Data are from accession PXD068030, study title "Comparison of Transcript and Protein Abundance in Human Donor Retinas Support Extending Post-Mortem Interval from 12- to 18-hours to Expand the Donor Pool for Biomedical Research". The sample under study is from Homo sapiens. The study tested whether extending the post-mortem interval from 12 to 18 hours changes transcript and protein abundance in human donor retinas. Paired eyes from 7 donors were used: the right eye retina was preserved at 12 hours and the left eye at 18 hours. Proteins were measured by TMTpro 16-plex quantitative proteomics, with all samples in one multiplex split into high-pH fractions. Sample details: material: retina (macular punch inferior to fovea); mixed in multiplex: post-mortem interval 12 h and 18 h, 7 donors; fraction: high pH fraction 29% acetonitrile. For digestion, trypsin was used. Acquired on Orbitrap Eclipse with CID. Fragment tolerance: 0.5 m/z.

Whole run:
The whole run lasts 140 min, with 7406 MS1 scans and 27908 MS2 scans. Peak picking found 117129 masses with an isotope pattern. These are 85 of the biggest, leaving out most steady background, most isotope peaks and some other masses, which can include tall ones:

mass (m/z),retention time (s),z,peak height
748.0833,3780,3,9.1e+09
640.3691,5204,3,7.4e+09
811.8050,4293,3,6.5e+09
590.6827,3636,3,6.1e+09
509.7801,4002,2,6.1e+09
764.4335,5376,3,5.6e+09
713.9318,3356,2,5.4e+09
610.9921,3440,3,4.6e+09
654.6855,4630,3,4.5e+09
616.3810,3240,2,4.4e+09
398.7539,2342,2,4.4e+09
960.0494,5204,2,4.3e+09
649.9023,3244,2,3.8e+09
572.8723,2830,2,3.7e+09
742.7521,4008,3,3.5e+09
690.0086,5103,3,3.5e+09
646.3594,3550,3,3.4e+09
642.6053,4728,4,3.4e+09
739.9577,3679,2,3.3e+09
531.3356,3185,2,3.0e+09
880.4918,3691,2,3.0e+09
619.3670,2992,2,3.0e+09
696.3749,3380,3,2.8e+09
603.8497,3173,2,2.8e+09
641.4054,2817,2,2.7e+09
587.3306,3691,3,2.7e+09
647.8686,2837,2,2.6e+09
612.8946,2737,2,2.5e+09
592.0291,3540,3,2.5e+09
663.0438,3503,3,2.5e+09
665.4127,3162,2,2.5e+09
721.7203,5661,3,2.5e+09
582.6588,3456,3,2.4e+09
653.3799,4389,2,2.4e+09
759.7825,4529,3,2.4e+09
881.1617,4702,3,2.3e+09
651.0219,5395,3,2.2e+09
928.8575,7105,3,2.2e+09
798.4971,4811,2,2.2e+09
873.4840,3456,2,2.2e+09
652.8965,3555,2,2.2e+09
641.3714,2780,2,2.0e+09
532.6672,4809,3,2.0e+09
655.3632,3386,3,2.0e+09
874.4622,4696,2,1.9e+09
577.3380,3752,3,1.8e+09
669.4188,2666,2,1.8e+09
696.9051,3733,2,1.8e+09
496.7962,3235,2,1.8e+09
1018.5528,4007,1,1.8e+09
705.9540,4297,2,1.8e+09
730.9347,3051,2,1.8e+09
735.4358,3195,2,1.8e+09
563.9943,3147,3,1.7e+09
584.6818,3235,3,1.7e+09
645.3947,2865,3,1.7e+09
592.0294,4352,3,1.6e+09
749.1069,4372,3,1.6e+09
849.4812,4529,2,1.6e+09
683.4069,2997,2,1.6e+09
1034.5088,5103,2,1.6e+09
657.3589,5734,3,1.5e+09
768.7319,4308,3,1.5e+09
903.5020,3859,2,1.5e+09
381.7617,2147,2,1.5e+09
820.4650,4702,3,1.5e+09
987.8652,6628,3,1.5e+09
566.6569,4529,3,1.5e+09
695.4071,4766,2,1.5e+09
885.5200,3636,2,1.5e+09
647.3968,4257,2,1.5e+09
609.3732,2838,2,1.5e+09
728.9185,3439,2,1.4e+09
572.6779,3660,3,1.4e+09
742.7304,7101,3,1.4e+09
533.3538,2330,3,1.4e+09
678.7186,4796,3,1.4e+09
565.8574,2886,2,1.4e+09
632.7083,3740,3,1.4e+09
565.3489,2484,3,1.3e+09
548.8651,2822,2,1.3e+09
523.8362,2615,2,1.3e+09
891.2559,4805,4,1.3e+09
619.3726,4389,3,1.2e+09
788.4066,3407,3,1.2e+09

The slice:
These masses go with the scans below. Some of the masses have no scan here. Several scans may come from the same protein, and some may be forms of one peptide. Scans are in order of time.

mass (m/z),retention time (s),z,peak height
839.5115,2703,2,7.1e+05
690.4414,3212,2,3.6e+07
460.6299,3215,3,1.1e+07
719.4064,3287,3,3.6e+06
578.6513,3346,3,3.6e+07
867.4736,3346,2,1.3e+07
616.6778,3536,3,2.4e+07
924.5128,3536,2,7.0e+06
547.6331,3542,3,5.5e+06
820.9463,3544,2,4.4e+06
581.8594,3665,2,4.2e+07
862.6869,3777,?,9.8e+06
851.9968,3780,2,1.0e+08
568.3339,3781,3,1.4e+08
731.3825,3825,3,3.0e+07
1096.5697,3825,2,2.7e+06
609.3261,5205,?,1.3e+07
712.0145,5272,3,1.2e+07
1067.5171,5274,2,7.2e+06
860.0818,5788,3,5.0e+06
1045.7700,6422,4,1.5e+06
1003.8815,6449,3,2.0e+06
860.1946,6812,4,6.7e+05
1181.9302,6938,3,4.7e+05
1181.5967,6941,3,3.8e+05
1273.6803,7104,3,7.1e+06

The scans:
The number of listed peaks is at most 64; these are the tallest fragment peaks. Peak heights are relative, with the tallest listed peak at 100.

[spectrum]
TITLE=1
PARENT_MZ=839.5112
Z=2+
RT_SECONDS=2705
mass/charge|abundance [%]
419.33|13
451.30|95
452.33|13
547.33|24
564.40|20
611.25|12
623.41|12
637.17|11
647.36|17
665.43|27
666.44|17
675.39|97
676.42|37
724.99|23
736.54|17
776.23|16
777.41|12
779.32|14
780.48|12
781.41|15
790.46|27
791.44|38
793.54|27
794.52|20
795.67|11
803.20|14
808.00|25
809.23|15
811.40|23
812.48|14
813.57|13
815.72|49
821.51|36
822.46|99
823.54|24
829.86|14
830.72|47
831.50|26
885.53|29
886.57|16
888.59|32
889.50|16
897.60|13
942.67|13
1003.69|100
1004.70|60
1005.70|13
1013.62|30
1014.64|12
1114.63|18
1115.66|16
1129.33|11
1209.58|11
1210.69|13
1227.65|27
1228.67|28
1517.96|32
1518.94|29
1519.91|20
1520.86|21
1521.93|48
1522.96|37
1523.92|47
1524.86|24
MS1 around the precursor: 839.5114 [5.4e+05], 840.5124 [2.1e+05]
Peak identities:
- 451.30: y1
- 564.40: y2
- 665.43: y3
- 736.54: y4
- 793.54: y5
- 1003.69: y7
- 419.33: b1
- 547.33: b2
- 675.39: b3
- 885.53: b5
- 942.67: b6
- 1013.62: b7
- 1114.63: b8
- 1227.65: b9
- 1210.69: b9-NH3
- 647.36: a3
- 830.72: prec-H2O++
- 452.33: y1 13C
- 676.42: b3 13C
- 886.57: b5 13C
- 1004.70: y7 13C
- 1014.64: b7 13C
Peptide: [TMTpro]-NQQPLGATIK[TMTpro]
Confidence: 99%
From: MAGUK p55 subfamily member 4 (MPP4, Q96JB8)

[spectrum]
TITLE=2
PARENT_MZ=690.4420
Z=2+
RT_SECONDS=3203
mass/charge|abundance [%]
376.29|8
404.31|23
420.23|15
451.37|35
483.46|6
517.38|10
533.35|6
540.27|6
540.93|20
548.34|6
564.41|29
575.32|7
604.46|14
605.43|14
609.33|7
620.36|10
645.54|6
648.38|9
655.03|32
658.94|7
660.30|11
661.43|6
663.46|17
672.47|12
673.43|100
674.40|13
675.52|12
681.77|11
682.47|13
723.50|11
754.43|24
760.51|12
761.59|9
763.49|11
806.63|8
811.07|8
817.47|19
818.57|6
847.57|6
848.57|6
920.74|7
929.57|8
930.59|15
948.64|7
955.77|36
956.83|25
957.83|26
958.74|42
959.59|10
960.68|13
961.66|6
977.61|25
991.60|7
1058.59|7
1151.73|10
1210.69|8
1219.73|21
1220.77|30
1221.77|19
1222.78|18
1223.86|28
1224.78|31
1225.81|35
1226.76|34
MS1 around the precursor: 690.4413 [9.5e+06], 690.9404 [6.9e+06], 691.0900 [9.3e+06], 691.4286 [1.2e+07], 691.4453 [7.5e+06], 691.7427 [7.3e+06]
Peak identities:
- 451.37: y1
- 564.41: y2
- 663.46: y3
- 760.51: y4
- 847.57: y5
- 960.68: y6
- 420.23: b1
- 533.35: b2
- 620.36: b3
- 929.57: b6
- 645.54: y3-H2O
- 681.77: prec-H2O++
- 961.66: y6 13C
Peptide: [TMTpro]-DISPVLK[TMTpro]
Confidence: 85%
Not ruled out: [TMTpro]-DLSPVLK[TMTpro] (5%)
From: Adenine phosphoribosyltransferase (APRT, P07741) (or a close relative)

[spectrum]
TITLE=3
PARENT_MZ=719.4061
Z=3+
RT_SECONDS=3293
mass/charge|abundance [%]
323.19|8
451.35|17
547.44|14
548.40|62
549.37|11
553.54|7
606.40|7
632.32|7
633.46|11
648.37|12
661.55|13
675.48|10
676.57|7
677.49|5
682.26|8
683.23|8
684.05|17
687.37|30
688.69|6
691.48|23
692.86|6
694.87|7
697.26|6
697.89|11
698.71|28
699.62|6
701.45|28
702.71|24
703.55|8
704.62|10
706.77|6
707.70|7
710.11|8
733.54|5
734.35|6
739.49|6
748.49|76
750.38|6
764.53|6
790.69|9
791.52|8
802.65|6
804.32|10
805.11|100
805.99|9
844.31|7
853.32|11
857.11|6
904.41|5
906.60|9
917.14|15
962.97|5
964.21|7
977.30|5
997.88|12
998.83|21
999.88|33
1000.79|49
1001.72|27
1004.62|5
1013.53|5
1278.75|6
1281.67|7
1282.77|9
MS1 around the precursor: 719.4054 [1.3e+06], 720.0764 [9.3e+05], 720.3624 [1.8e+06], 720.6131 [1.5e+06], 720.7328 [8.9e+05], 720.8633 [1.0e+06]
Peak identities: -
Peptide: no peptide assigned

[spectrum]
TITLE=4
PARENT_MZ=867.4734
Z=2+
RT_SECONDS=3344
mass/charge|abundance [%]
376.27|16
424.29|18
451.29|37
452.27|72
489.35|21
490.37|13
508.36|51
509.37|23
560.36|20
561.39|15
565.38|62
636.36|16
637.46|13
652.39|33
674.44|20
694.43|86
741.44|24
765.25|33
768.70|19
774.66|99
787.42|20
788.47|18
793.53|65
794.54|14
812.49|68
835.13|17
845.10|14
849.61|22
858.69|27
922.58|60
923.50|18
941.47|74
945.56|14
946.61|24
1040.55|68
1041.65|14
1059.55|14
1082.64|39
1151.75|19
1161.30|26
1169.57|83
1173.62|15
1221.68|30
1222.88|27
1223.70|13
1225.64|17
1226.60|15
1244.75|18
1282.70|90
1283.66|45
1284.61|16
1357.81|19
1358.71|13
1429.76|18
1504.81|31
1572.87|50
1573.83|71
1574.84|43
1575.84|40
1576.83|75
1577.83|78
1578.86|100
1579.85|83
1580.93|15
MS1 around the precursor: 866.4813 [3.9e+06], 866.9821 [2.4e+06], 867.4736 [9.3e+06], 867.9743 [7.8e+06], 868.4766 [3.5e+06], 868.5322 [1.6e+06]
Peak identities:
- 451.29: y1
- 652.39: y3
- 812.49: y4
- 941.47: y5
- 1040.55: y6
- 1169.57: y7
- 1282.70: y8
- 452.27: b1
- 694.43: b3
- 793.53: b4
- 922.58: b5
- 1082.64: b6
- 424.29: a1
- 565.38: y2 or b2
- 858.69: prec-H2O++
- 794.54: b4 13C
- 1041.65: y6 13C
Peptide: [TMTpro]-FIEVEC[Carbamidomethyl]SNK[TMTpro]
Confidence: 99%
From: Cytosolic non-specific dipeptidase (CNDP2, Q96KP4)

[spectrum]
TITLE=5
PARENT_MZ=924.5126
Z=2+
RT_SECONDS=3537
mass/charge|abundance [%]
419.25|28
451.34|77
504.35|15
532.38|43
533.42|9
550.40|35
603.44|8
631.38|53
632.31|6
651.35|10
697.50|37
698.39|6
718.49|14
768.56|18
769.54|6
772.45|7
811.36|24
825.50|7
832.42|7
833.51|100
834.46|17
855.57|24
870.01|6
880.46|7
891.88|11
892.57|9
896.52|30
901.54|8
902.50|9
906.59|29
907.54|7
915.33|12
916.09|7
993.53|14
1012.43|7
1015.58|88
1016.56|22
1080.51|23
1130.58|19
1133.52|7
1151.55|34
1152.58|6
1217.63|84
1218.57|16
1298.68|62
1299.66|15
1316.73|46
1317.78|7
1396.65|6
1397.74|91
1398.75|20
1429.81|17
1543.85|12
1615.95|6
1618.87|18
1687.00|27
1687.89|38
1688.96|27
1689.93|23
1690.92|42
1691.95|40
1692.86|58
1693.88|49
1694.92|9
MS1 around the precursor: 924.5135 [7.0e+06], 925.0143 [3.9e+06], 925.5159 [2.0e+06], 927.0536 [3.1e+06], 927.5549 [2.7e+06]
Peak identities:
- 451.34: y1
- 550.40: y2
- 697.50: y3
- 768.56: y4
- 855.57: y5
- 1015.58: y6
- 1130.58: y7
- 1217.63: y8
- 1316.73: y9
- 1429.81: y10
- 419.25: b1
- 532.38: b2
- 631.38: b3
- 718.49: b4
- 833.51: b5
- 993.53: b6
- 1080.51: b7
- 1151.55: b8
- 1298.68: b9
- 1397.74: b10
- 1133.52: b8-H2O
- 504.35: a2
- 603.44: a3
- 915.33: prec-H2O++
- 632.31: b3 13C
- 698.39: y3 13C
- 769.54: y4 13C
- 834.46: b5 13C
- 1016.56: y6 13C
- 1152.58: b8 13C
- 1218.57: y8 13C
- 1317.78: y9 13C
- 1398.75: b10 13C
Peptide: [TMTpro]-NIVSDC[Carbamidomethyl]SAFVK[TMTpro]
Confidence: 99%
From: Long-chain-fatty-acid--CoA ligase 1 (ACSL1, P33121)

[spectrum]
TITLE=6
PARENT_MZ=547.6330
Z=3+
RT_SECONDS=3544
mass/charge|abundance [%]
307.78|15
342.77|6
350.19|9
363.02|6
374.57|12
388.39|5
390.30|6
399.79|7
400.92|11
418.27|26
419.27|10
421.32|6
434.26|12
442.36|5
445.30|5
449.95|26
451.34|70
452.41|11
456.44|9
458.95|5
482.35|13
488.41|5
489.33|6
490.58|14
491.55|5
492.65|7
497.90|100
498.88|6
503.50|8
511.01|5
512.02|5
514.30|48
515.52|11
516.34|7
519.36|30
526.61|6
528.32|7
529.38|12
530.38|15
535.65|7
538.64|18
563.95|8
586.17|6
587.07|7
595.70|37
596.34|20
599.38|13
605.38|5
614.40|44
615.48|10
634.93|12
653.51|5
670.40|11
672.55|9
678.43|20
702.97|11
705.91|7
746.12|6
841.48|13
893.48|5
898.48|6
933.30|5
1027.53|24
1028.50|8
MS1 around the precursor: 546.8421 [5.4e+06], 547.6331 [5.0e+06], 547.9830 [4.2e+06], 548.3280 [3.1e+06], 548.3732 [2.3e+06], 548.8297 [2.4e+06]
Peak identities:
- 451.34: y1
- 614.40: y2
- 307.78: y2++
- 400.92: y4++
- 482.35: y5++
- 678.43: b3
- 841.48: b4
- 421.32: b4++
- 898.48: b5
- 449.95: b5++
- 1027.53: b6
- 514.30: b6++
- 595.70: b7++
- 452.41: y1 13C
- 615.48: y2 13C
- 1028.50: b6 13C
Peptide: [TMTpro]-MLEYGEYK[TMTpro]
Confidence: 99%
From: MAGUK p55 subfamily member 4 (MPP4, Q96JB8)

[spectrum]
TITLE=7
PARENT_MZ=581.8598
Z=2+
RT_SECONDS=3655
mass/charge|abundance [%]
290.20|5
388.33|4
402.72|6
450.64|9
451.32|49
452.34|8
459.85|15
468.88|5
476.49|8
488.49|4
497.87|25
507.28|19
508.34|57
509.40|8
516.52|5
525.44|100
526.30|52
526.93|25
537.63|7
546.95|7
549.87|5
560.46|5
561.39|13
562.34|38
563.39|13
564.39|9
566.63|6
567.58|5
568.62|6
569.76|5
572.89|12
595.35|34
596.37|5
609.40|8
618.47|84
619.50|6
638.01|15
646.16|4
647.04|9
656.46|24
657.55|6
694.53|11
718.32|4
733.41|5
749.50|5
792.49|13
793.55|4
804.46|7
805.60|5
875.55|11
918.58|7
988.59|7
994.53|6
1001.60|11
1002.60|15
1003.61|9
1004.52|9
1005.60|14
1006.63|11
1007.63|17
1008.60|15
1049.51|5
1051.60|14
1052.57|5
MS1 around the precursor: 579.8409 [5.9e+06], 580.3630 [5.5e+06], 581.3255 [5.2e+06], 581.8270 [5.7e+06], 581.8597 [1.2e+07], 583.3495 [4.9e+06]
Peak identities:
- 656.46: y6
- 507.28: b2
- 733.41: b4
- 804.46: b5
- 875.55: b6
- 988.59: b7
- 572.89: prec-H2O++
- 657.55: y6 13C
Peptide: [TMTpro]-SDLLAAIR
Confidence: 65%
From: Actin-binding protein WASF3 (WASF3, Q9UPY6), if the peptide is right

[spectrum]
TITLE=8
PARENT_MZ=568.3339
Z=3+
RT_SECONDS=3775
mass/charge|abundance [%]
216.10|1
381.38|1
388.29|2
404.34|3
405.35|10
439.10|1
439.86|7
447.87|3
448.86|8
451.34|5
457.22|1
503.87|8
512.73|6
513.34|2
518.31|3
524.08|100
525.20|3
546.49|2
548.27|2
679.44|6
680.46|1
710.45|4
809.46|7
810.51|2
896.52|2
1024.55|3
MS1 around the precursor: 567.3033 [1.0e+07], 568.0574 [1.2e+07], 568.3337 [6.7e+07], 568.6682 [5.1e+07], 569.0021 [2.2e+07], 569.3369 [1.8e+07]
Peak identities:
- 679.44: y3
- 404.34: y4++
- 447.87: y5++
- 710.45: b3
- 809.46: b4
- 405.35: b4++
- 896.52: b5
- 448.86: b5++
- 1024.55: b6
- 512.73: b6++
- 524.08: b8+++
- 548.27: y2-H2O
- 439.86: b5-H2O++
- 503.87: b6-H2O++
- 680.46: y3 13C
- 810.51: b4 13C
Peptide: [TMTpro]-LYEVSQLK[TMTpro]D
Confidence: 90%
From: Cytosolic non-specific dipeptidase (CNDP2, Q96KP4)

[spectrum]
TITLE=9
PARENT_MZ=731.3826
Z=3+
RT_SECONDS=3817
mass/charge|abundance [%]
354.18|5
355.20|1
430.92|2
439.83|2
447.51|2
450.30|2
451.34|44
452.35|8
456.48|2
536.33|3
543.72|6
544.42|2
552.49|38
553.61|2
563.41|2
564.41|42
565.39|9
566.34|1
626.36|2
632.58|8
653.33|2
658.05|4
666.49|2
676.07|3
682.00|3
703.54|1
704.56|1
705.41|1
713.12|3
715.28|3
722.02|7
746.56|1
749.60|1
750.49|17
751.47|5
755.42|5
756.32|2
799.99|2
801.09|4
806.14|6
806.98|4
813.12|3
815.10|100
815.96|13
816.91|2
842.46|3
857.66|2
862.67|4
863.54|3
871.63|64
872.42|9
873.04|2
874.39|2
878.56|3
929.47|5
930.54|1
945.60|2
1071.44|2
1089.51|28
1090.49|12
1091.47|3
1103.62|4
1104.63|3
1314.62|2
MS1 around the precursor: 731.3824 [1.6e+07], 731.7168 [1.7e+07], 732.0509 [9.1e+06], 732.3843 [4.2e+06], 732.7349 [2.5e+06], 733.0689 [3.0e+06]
Peak identities:
- 451.34: y1
- 564.41: y2
- 750.49: y3
- 878.56: y4
- 1103.62: y6
- 552.49: y6++
- 632.58: y7++
- 676.07: y8++
- 857.66: y11++
- 626.36: b3
- 755.42: b4
- 842.46: b5
- 929.47: b6
- 1089.51: b7
- 1314.62: b9
- 658.05: b9++
- 722.02: b10++
- 815.10: b11++
- 871.63: b12++
- 536.33: b7-H2O++
- 452.35: y1 13C
- 565.39: y2 13C
- 751.47: y3 13C
- 756.32: b4 13C
- 930.54: b6 13C
- 1090.49: b7 13C
- 1104.63: y6 13C
Peptide: [TMTpro]-SSFESSC[Carbamidomethyl]PQQWIK[TMTpro]
Confidence: 99%
From: Cytochrome c oxidase assembly factor 6 homolog (COA6, Q5JTJ3)

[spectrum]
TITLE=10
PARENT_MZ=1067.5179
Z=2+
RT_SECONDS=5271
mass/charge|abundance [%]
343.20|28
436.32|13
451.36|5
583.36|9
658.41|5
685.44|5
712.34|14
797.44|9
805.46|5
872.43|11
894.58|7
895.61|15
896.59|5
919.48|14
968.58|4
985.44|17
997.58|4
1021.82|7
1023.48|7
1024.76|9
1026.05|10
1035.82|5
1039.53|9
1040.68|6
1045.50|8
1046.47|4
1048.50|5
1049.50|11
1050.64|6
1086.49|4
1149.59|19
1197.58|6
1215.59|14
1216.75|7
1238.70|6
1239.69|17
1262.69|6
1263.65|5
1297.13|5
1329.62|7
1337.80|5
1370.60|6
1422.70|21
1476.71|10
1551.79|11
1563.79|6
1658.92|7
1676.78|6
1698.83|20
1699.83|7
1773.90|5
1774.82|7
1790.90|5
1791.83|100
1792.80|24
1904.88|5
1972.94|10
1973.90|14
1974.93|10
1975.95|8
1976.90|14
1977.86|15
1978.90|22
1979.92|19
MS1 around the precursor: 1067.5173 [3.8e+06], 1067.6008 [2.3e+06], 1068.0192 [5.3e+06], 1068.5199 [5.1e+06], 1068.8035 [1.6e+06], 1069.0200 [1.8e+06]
Peak identities:
- 343.20: y3
- 658.41: y6
- 805.46: y7
- 919.48: y8
- 1048.50: y9
- 1149.59: y10
- 1262.69: y11
- 1422.70: y12
- 1551.79: y13
- 1698.83: y14
- 436.32: b1
- 583.36: b2
- 712.34: b3
- 872.43: b4
- 985.44: b5
- 1086.49: b6
- 1215.59: b7
- 1329.62: b8
- 1476.71: b9
- 1563.79: b10
- 1676.78: b11
- 1791.83: b12
- 451.36: y8-H2O++
- 1197.58: b7-H2O
- 1658.92: b11-H2O
- 1773.90: b12-H2O
- 1774.82: b12-NH3
- 1216.75: b7 13C
- 1263.65: y11 13C
- 1699.83: y14 13C
- 1792.80: b12 13C
Peptide: [TMTpro]-MFEC[Carbamidomethyl]ITENFSIDPAR
Confidence: 99%
From: Chronophin (PDXP, Q96GD0) (or a close relative)

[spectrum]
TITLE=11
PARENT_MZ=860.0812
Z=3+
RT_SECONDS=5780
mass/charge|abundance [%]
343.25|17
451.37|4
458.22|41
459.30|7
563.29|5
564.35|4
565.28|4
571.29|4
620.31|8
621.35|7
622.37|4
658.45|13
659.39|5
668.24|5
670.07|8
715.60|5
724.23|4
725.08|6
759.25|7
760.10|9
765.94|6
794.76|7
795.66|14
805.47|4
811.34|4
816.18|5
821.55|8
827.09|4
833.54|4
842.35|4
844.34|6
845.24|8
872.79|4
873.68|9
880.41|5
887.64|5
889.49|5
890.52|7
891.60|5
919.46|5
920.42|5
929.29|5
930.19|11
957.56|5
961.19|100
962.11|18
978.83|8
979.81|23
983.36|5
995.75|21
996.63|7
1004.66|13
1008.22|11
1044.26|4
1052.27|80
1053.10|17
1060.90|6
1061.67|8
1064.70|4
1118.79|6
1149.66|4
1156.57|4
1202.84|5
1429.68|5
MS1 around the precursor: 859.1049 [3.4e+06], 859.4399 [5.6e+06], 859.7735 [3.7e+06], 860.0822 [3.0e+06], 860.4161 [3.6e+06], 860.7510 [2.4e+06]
Against scan 10, the neutral mass is about 444.20 Da heavier. Shared peaks include scan 10's y3, y6, y7, y8 and y10. Shifted by that mass: that scan's b1 to 880.41 (b5 here), b3 to 1156.57 (b7 here), b5 to 1429.68 (b9 here).
Peak identities:
- 343.25: y3
- 458.22: y4
- 571.29: y5
- 658.45: y6
- 805.47: y7
- 919.46: y8
- 1149.66: y10
- 880.41: b5
- 1156.57: b7
- 1429.68: b9
- 715.60: b9++
- 765.94: b10++
- 887.64: b12++
- 961.19: b13++
- 1004.66: b14++
- 1118.79: b16++
- 1202.84: b18++
- 821.55: b11-H2O++
- 995.75: b14-H2O++
- 1052.27: b15-H2O++
- 459.30: y4 13C
- 659.39: y6 13C
Peptide: [TMTpro]-PSPYMFEC[Carbamidomethyl]ITENFSIDPAR
Confidence: 90%
From: Chronophin (PDXP, Q96GD0) (or a close relative)

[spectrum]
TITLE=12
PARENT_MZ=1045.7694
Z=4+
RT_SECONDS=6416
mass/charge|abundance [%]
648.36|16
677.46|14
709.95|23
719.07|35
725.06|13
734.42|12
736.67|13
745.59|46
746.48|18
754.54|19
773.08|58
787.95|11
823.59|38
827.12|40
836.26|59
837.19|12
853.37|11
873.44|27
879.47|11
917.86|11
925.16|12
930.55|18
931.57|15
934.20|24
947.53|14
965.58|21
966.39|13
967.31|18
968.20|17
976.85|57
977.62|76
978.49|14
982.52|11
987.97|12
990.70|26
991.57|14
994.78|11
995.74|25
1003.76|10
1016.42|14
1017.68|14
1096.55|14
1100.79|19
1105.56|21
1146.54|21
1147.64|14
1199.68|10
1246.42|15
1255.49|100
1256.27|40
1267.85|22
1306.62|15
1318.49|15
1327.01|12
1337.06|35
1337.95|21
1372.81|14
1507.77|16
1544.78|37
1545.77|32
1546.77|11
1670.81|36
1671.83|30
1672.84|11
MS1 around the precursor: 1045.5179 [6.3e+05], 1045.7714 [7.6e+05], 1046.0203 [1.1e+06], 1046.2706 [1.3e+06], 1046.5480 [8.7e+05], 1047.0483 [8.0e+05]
Peak identities:
- 648.36: y5
- 1146.54: y10
- 1544.78: y13
- 773.08: y13++
- 823.59: y14++
- 1100.79: y19++
- 1255.49: y22++
- 1337.06: y23++
- 677.46: b4
- 734.42: b5
- 930.55: b7
- 719.07: b12++
- 1507.77: b13
- 1670.81: b14
- 1267.85: b22++
- 990.70: y8 or b17++
- 1147.64: y10 13C
- 1671.83: b14 13C
Peptide: [TMTpro]-SN[Deamidated]GLGPVM[Oxidation]SGNTAYPVISC[Carbamidomethyl]PPLTPDWGVQDVWSSLR at M+1
Confidence: 80%
From: Bifunctional phosphoribosylaminoimidazole carboxylase/phosphoribosylaminoimidazole succinocarboxamide synthetase (PAICS, P22234), if the peptide is right

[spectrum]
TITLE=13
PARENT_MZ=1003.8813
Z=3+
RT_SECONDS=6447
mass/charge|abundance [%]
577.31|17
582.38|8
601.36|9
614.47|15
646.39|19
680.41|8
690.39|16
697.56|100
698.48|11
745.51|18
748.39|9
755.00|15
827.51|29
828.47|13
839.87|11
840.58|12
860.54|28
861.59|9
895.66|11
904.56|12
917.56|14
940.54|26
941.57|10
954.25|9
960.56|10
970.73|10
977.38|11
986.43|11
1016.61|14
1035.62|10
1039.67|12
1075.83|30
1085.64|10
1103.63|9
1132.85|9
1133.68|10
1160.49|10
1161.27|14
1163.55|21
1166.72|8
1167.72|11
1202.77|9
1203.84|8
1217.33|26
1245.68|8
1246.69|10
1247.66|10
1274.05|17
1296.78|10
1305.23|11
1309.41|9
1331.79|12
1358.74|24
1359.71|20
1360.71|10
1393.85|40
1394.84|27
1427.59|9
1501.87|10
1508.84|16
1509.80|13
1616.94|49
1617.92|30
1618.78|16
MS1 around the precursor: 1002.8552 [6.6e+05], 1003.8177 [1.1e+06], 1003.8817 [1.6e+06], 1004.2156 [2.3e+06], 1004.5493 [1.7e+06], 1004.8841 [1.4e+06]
Peak identities:
- 577.31: y5
- 690.39: y6
- 827.51: y7
- 940.54: y8
- 1039.67: y9
- 1167.72: y10
- 1296.78: y11
- 1393.85: y12
- 697.56: y12++
- 1508.84: y13
- 755.00: y13++
- 904.56: y16++
- 954.25: y17++
- 1075.83: y20++
- 646.39: b3
- 745.51: b4
- 860.54: b5
- 917.56: b6
- 1016.61: b7
- 1103.63: b8
- 1202.77: b9
- 1331.79: b10
- 1501.87: b12
- 1616.94: b13
- 1035.62: b17++
- 1217.33: b20++
- 1274.05: b21++
- 1309.41: b22++
- 1085.64: b8-H2O
- 828.47: y7 13C
- 861.59: b5 13C
- 941.57: y8 13C
- 1203.84: b9 13C
- 1394.84: y12 13C
- 1509.80: y13 13C
- 1617.92: b13 13C
Peptide: [TMTpro]-LVEVN[Deamidated]GVSVEGLDPEQVIHILAMSR
Confidence: 99%
From: MAGUK p55 subfamily member 4 (MPP4, Q96JB8)

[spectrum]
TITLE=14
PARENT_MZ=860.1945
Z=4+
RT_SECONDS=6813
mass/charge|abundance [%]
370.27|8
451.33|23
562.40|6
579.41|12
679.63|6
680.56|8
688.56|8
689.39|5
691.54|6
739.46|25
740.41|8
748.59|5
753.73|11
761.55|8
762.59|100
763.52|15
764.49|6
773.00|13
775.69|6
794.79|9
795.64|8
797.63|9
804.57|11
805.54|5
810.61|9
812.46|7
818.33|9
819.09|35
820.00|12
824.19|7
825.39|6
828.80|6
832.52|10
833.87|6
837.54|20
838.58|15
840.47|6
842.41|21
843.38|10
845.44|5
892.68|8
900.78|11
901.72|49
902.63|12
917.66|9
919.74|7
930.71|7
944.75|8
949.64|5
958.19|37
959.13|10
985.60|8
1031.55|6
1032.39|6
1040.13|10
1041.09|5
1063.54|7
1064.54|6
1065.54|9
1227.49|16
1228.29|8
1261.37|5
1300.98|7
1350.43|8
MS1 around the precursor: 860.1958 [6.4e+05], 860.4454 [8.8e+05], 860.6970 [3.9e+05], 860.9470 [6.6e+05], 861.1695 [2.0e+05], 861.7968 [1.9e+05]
Peak identities:
- 451.33: y1
- 579.41: y2
- 739.46: y3
- 370.27: y3++
- 985.60: y5
- 680.56: y8++
- 773.00: y10++
- 837.54: y11++
- 901.72: y13++
- 958.19: y14++
- 1261.37: y19++
- 691.54: b4
- 804.57: b5
- 917.66: b6
- 762.59: b11++
- 819.09: b12++
- 1040.13: b17++
- 1227.49: b20++
- 1350.43: b22++
- 892.68: y13-H2O++
- 740.41: y3 13C
- 805.54: b5 13C
Peptide: [TMTpro]-SAVEILDDDNFLGAENAFNLFVC[Carbamidomethyl]QK[TMTpro]
Confidence: 99%
From: DNA damage-binding protein 1 (DDB1, Q16531)

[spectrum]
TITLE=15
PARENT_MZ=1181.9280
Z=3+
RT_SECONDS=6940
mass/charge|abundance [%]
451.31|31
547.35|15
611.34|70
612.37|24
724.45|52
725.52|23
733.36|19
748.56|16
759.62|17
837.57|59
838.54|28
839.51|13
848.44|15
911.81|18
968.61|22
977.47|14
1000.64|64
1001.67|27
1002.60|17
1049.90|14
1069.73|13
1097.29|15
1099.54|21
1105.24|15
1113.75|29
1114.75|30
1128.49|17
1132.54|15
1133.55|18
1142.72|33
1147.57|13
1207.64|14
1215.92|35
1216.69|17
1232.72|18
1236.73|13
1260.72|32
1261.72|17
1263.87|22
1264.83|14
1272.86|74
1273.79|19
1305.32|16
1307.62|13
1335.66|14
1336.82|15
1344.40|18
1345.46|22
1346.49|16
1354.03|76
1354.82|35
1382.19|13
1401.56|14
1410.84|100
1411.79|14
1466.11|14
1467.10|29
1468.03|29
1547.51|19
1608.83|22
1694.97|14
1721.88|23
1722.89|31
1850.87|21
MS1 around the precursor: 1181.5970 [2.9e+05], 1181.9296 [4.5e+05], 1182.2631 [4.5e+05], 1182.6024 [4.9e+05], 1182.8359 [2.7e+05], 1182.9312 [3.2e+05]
Peak identities:
- 451.31: y1
- 611.34: y2
- 724.45: y3
- 837.57: y4
- 1000.64: y5
- 1113.75: y6
- 1260.72: y7
- 1694.97: y11
- 968.61: y13++
- 1105.24: y15++
- 547.35: b2
- 848.44: b5
- 977.47: b6
- 1207.64: b8
- 1335.66: b9
- 748.56: b10++
- 1608.83: b11
- 1721.88: b12
- 1142.72: b17++
- 1215.92: b18++
- 1272.86: b19++
- 1354.03: b20++
- 1410.84: b21++
- 1547.51: b23++
- 1133.55: b17-H2O++
- 1263.87: b19-H2O++
- 1307.62: a9
- 733.36: b4 or y9++
- 612.37: y2 13C
- 725.52: y3 13C
- 838.54: y4 13C
- 1001.67: y5 13C
- 1261.72: y7 13C
- 1722.89: b12 13C
Peptide: [TMTpro]-EISVDEDDQC[Carbamidomethyl]LLQN[Deamidated]DGFFLYLLC[Carbamidomethyl]K[TMTpro]
Confidence: 75%
Not ruled out: [TMTpro]-EISVDEDDQC[Carbamidomethyl]LLQ[Deamidated]NDGFFLYLLC[Carbamidomethyl]K[TMTpro] (15%)
From: E3 ubiquitin-protein ligase MYCBP2 (MYCBP2, O75592)

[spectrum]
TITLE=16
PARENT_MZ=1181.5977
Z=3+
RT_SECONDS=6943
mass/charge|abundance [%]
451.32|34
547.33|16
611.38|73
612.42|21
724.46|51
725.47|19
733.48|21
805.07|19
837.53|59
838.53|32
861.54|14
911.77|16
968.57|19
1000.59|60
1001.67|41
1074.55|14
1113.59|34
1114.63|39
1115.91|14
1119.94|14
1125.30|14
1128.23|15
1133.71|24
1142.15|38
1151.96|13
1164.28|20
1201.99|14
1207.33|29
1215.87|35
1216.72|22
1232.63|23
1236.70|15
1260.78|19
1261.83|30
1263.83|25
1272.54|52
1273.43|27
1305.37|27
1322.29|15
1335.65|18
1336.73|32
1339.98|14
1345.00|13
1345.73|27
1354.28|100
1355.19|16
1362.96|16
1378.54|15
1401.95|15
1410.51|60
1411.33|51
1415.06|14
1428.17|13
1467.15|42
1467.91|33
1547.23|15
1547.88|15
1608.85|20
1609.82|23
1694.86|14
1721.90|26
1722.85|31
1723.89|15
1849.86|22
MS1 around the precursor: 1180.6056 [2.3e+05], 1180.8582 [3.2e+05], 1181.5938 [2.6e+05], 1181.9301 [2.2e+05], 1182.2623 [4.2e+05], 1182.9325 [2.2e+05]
Peak identities:
- 451.32: y1
- 611.38: y2
- 724.46: y3
- 837.53: y4
- 1000.59: y5
- 1113.59: y6
- 1260.78: y7
- 911.77: y12++
- 547.33: b2
- 733.48: b4
- 1335.65: b9
- 1608.85: b11
- 805.07: b11++
- 1721.90: b12
- 861.54: b12++
- 1849.86: b13
- 1142.15: b17++
- 1215.87: b18++
- 1272.54: b19++
- 1410.51: b21++
- 1467.15: b22++
- 1074.55: b7-H2O
- 612.42: y2 13C
- 725.47: y3 13C
- 838.53: y4 13C
- 1001.67: y5 13C
- 1609.82: b11 13C
- 1722.85: b12 13C
Peptide: [TMTpro]-EISVDEDDQC[Carbamidomethyl]LLQNDGFFLYLLC[Carbamidomethyl]K[TMTpro]
Confidence: 99%
From: E3 ubiquitin-protein ligase MYCBP2 (MYCBP2, O75592)

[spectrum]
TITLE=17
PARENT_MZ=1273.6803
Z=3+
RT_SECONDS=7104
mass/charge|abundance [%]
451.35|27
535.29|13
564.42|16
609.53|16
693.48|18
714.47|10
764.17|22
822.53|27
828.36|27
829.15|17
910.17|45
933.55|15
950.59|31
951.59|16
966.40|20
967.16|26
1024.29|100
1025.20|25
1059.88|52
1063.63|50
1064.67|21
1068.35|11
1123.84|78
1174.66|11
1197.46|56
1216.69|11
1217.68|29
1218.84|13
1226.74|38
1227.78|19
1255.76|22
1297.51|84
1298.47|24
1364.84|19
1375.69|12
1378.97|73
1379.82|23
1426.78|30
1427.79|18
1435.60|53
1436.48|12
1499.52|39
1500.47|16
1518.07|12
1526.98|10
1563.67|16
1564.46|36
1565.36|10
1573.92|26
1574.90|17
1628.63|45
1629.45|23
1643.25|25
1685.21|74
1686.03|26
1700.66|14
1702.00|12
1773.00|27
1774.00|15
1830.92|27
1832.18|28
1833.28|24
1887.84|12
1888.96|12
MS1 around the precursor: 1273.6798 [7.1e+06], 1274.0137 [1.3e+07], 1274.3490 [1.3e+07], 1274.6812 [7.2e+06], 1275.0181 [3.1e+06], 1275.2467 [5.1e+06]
Peak identities:
- 451.35: y1
- 564.42: y2
- 693.48: y3
- 822.53: y4
- 950.59: y5
- 1063.63: y6
- 1226.74: y7
- 1426.78: y9
- 1573.92: y10
- 1702.00: y11
- 1773.00: y12
- 1518.07: y20++
- 1643.25: y22++
- 1700.66: y23++
- 535.29: b2
- 1217.68: b5
- 609.53: b5++
- 714.47: b7++
- 1526.98: b8
- 764.17: b8++
- 910.17: b10++
- 1024.29: b12++
- 1059.88: b13++
- 1123.84: b14++
- 1197.46: b15++
- 1297.51: b17++
- 1378.97: b18++
- 1435.60: b19++
- 1499.52: b20++
- 1563.67: b21++
- 1628.63: b22++
- 1685.21: b23++
- 933.55: y5-NH3
- 951.59: y5 13C
- 1064.67: y6 13C
- 1218.84: b5 13C
- 1227.78: y7 13C
- 1574.90: y10 13C
- 1774.00: y12 13C
Peptide: [TMTpro]-DDSYK[TMTpro]PIVEYIDAQFEAYLQEELK[TMTpro]
Confidence: 99%
From: Septin-11 (SEPTIN11, Q9NVA2)

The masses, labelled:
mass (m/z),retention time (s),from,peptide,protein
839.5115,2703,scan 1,[TMTpro]-NQQPLGATIK[TMTpro],MPP4
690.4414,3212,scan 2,[TMTpro]-DISPVLK[TMTpro],APRT (or a close relative)
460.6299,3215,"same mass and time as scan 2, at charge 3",[TMTpro]-DISPVLK[TMTpro],APRT (or a close relative)
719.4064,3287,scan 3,unlabelled,-
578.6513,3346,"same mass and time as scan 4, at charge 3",[TMTpro]-FIEVEC[Carbamidomethyl]SNK[TMTpro],CNDP2
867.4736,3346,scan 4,[TMTpro]-FIEVEC[Carbamidomethyl]SNK[TMTpro],CNDP2
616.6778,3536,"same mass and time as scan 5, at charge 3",[TMTpro]-NIVSDC[Carbamidomethyl]SAFVK[TMTpro],ACSL1
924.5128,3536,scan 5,[TMTpro]-NIVSDC[Carbamidomethyl]SAFVK[TMTpro],ACSL1
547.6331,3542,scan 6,[TMTpro]-MLEYGEYK[TMTpro],MPP4
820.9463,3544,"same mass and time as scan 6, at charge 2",[TMTpro]-MLEYGEYK[TMTpro],MPP4
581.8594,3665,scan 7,[TMTpro]-SDLLAAIR (uncertain),"WASF3, if the peptide is right"
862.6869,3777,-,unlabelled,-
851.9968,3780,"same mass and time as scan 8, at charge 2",[TMTpro]-LYEVSQLK[TMTpro]D,CNDP2
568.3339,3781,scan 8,[TMTpro]-LYEVSQLK[TMTpro]D,CNDP2
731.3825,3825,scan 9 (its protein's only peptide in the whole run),[TMTpro]-SSFESSC[Carbamidomethyl]PQQWIK[TMTpro],COA6 (rests on one peptide)
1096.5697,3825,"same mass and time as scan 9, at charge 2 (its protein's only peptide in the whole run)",[TMTpro]-SSFESSC[Carbamidomethyl]PQQWIK[TMTpro],COA6 (rests on one peptide)
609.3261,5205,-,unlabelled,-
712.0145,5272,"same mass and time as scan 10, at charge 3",[TMTpro]-MFEC[Carbamidomethyl]ITENFSIDPAR,PDXP (or a close relative)
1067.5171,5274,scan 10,[TMTpro]-MFEC[Carbamidomethyl]ITENFSIDPAR,PDXP (or a close relative)
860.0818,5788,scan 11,[TMTpro]-PSPYMFEC[Carbamidomethyl]ITENFSIDPAR,PDXP (or a close relative)
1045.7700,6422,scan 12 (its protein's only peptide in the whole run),[TMTpro]-SN[Deamidated]GLGPVM[Oxidation]SGNTAYPVISC[Carbamidomethyl]PPLTPDWGVQDVWSSLR at M+1 (uncertain),"PAICS, if the peptide is right (rests on one peptide)"
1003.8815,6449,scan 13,[TMTpro]-LVEVN[Deamidated]GVSVEGLDPEQVIHILAMSR,MPP4
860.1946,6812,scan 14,[TMTpro]-SAVEILDDDNFLGAENAFNLFVC[Carbamidomethyl]QK[TMTpro],DDB1
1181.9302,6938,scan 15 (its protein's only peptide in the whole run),[TMTpro]-EISVDEDDQC[Carbamidomethyl]LLQN[Deamidated]DGFFLYLLC[Carbamidomethyl]K[TMTpro] (site uncertain),MYCBP2 (rests on one peptide)
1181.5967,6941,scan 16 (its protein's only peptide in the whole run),[TMTpro]-EISVDEDDQC[Carbamidomethyl]LLQNDGFFLYLLC[Carbamidomethyl]K[TMTpro],MYCBP2 (rests on one peptide)
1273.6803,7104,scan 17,[TMTpro]-DDSYK[TMTpro]PIVEYIDAQFEAYLQEELK[TMTpro],SEPTIN11

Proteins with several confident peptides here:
- Scans 1, 6 and 13: 3 peptides of MAGUK p55 subfamily member 4 (MPP4, Q96JB8). These scans cover residues 160-169, 200-224 and 493-500 of its 637 residues.
- Scans 4 and 8: 2 peptides of Cytosolic non-specific dipeptidase (CNDP2, Q96KP4). These scans cover residues 217-225 and 467-475 of its 475 residues.
- Scans 10 and 11: 2 peptides of Chronophin (PDXP, Q96GD0). These scans cover residues 214-232 of its 296 residues. Each could also come from a close relative.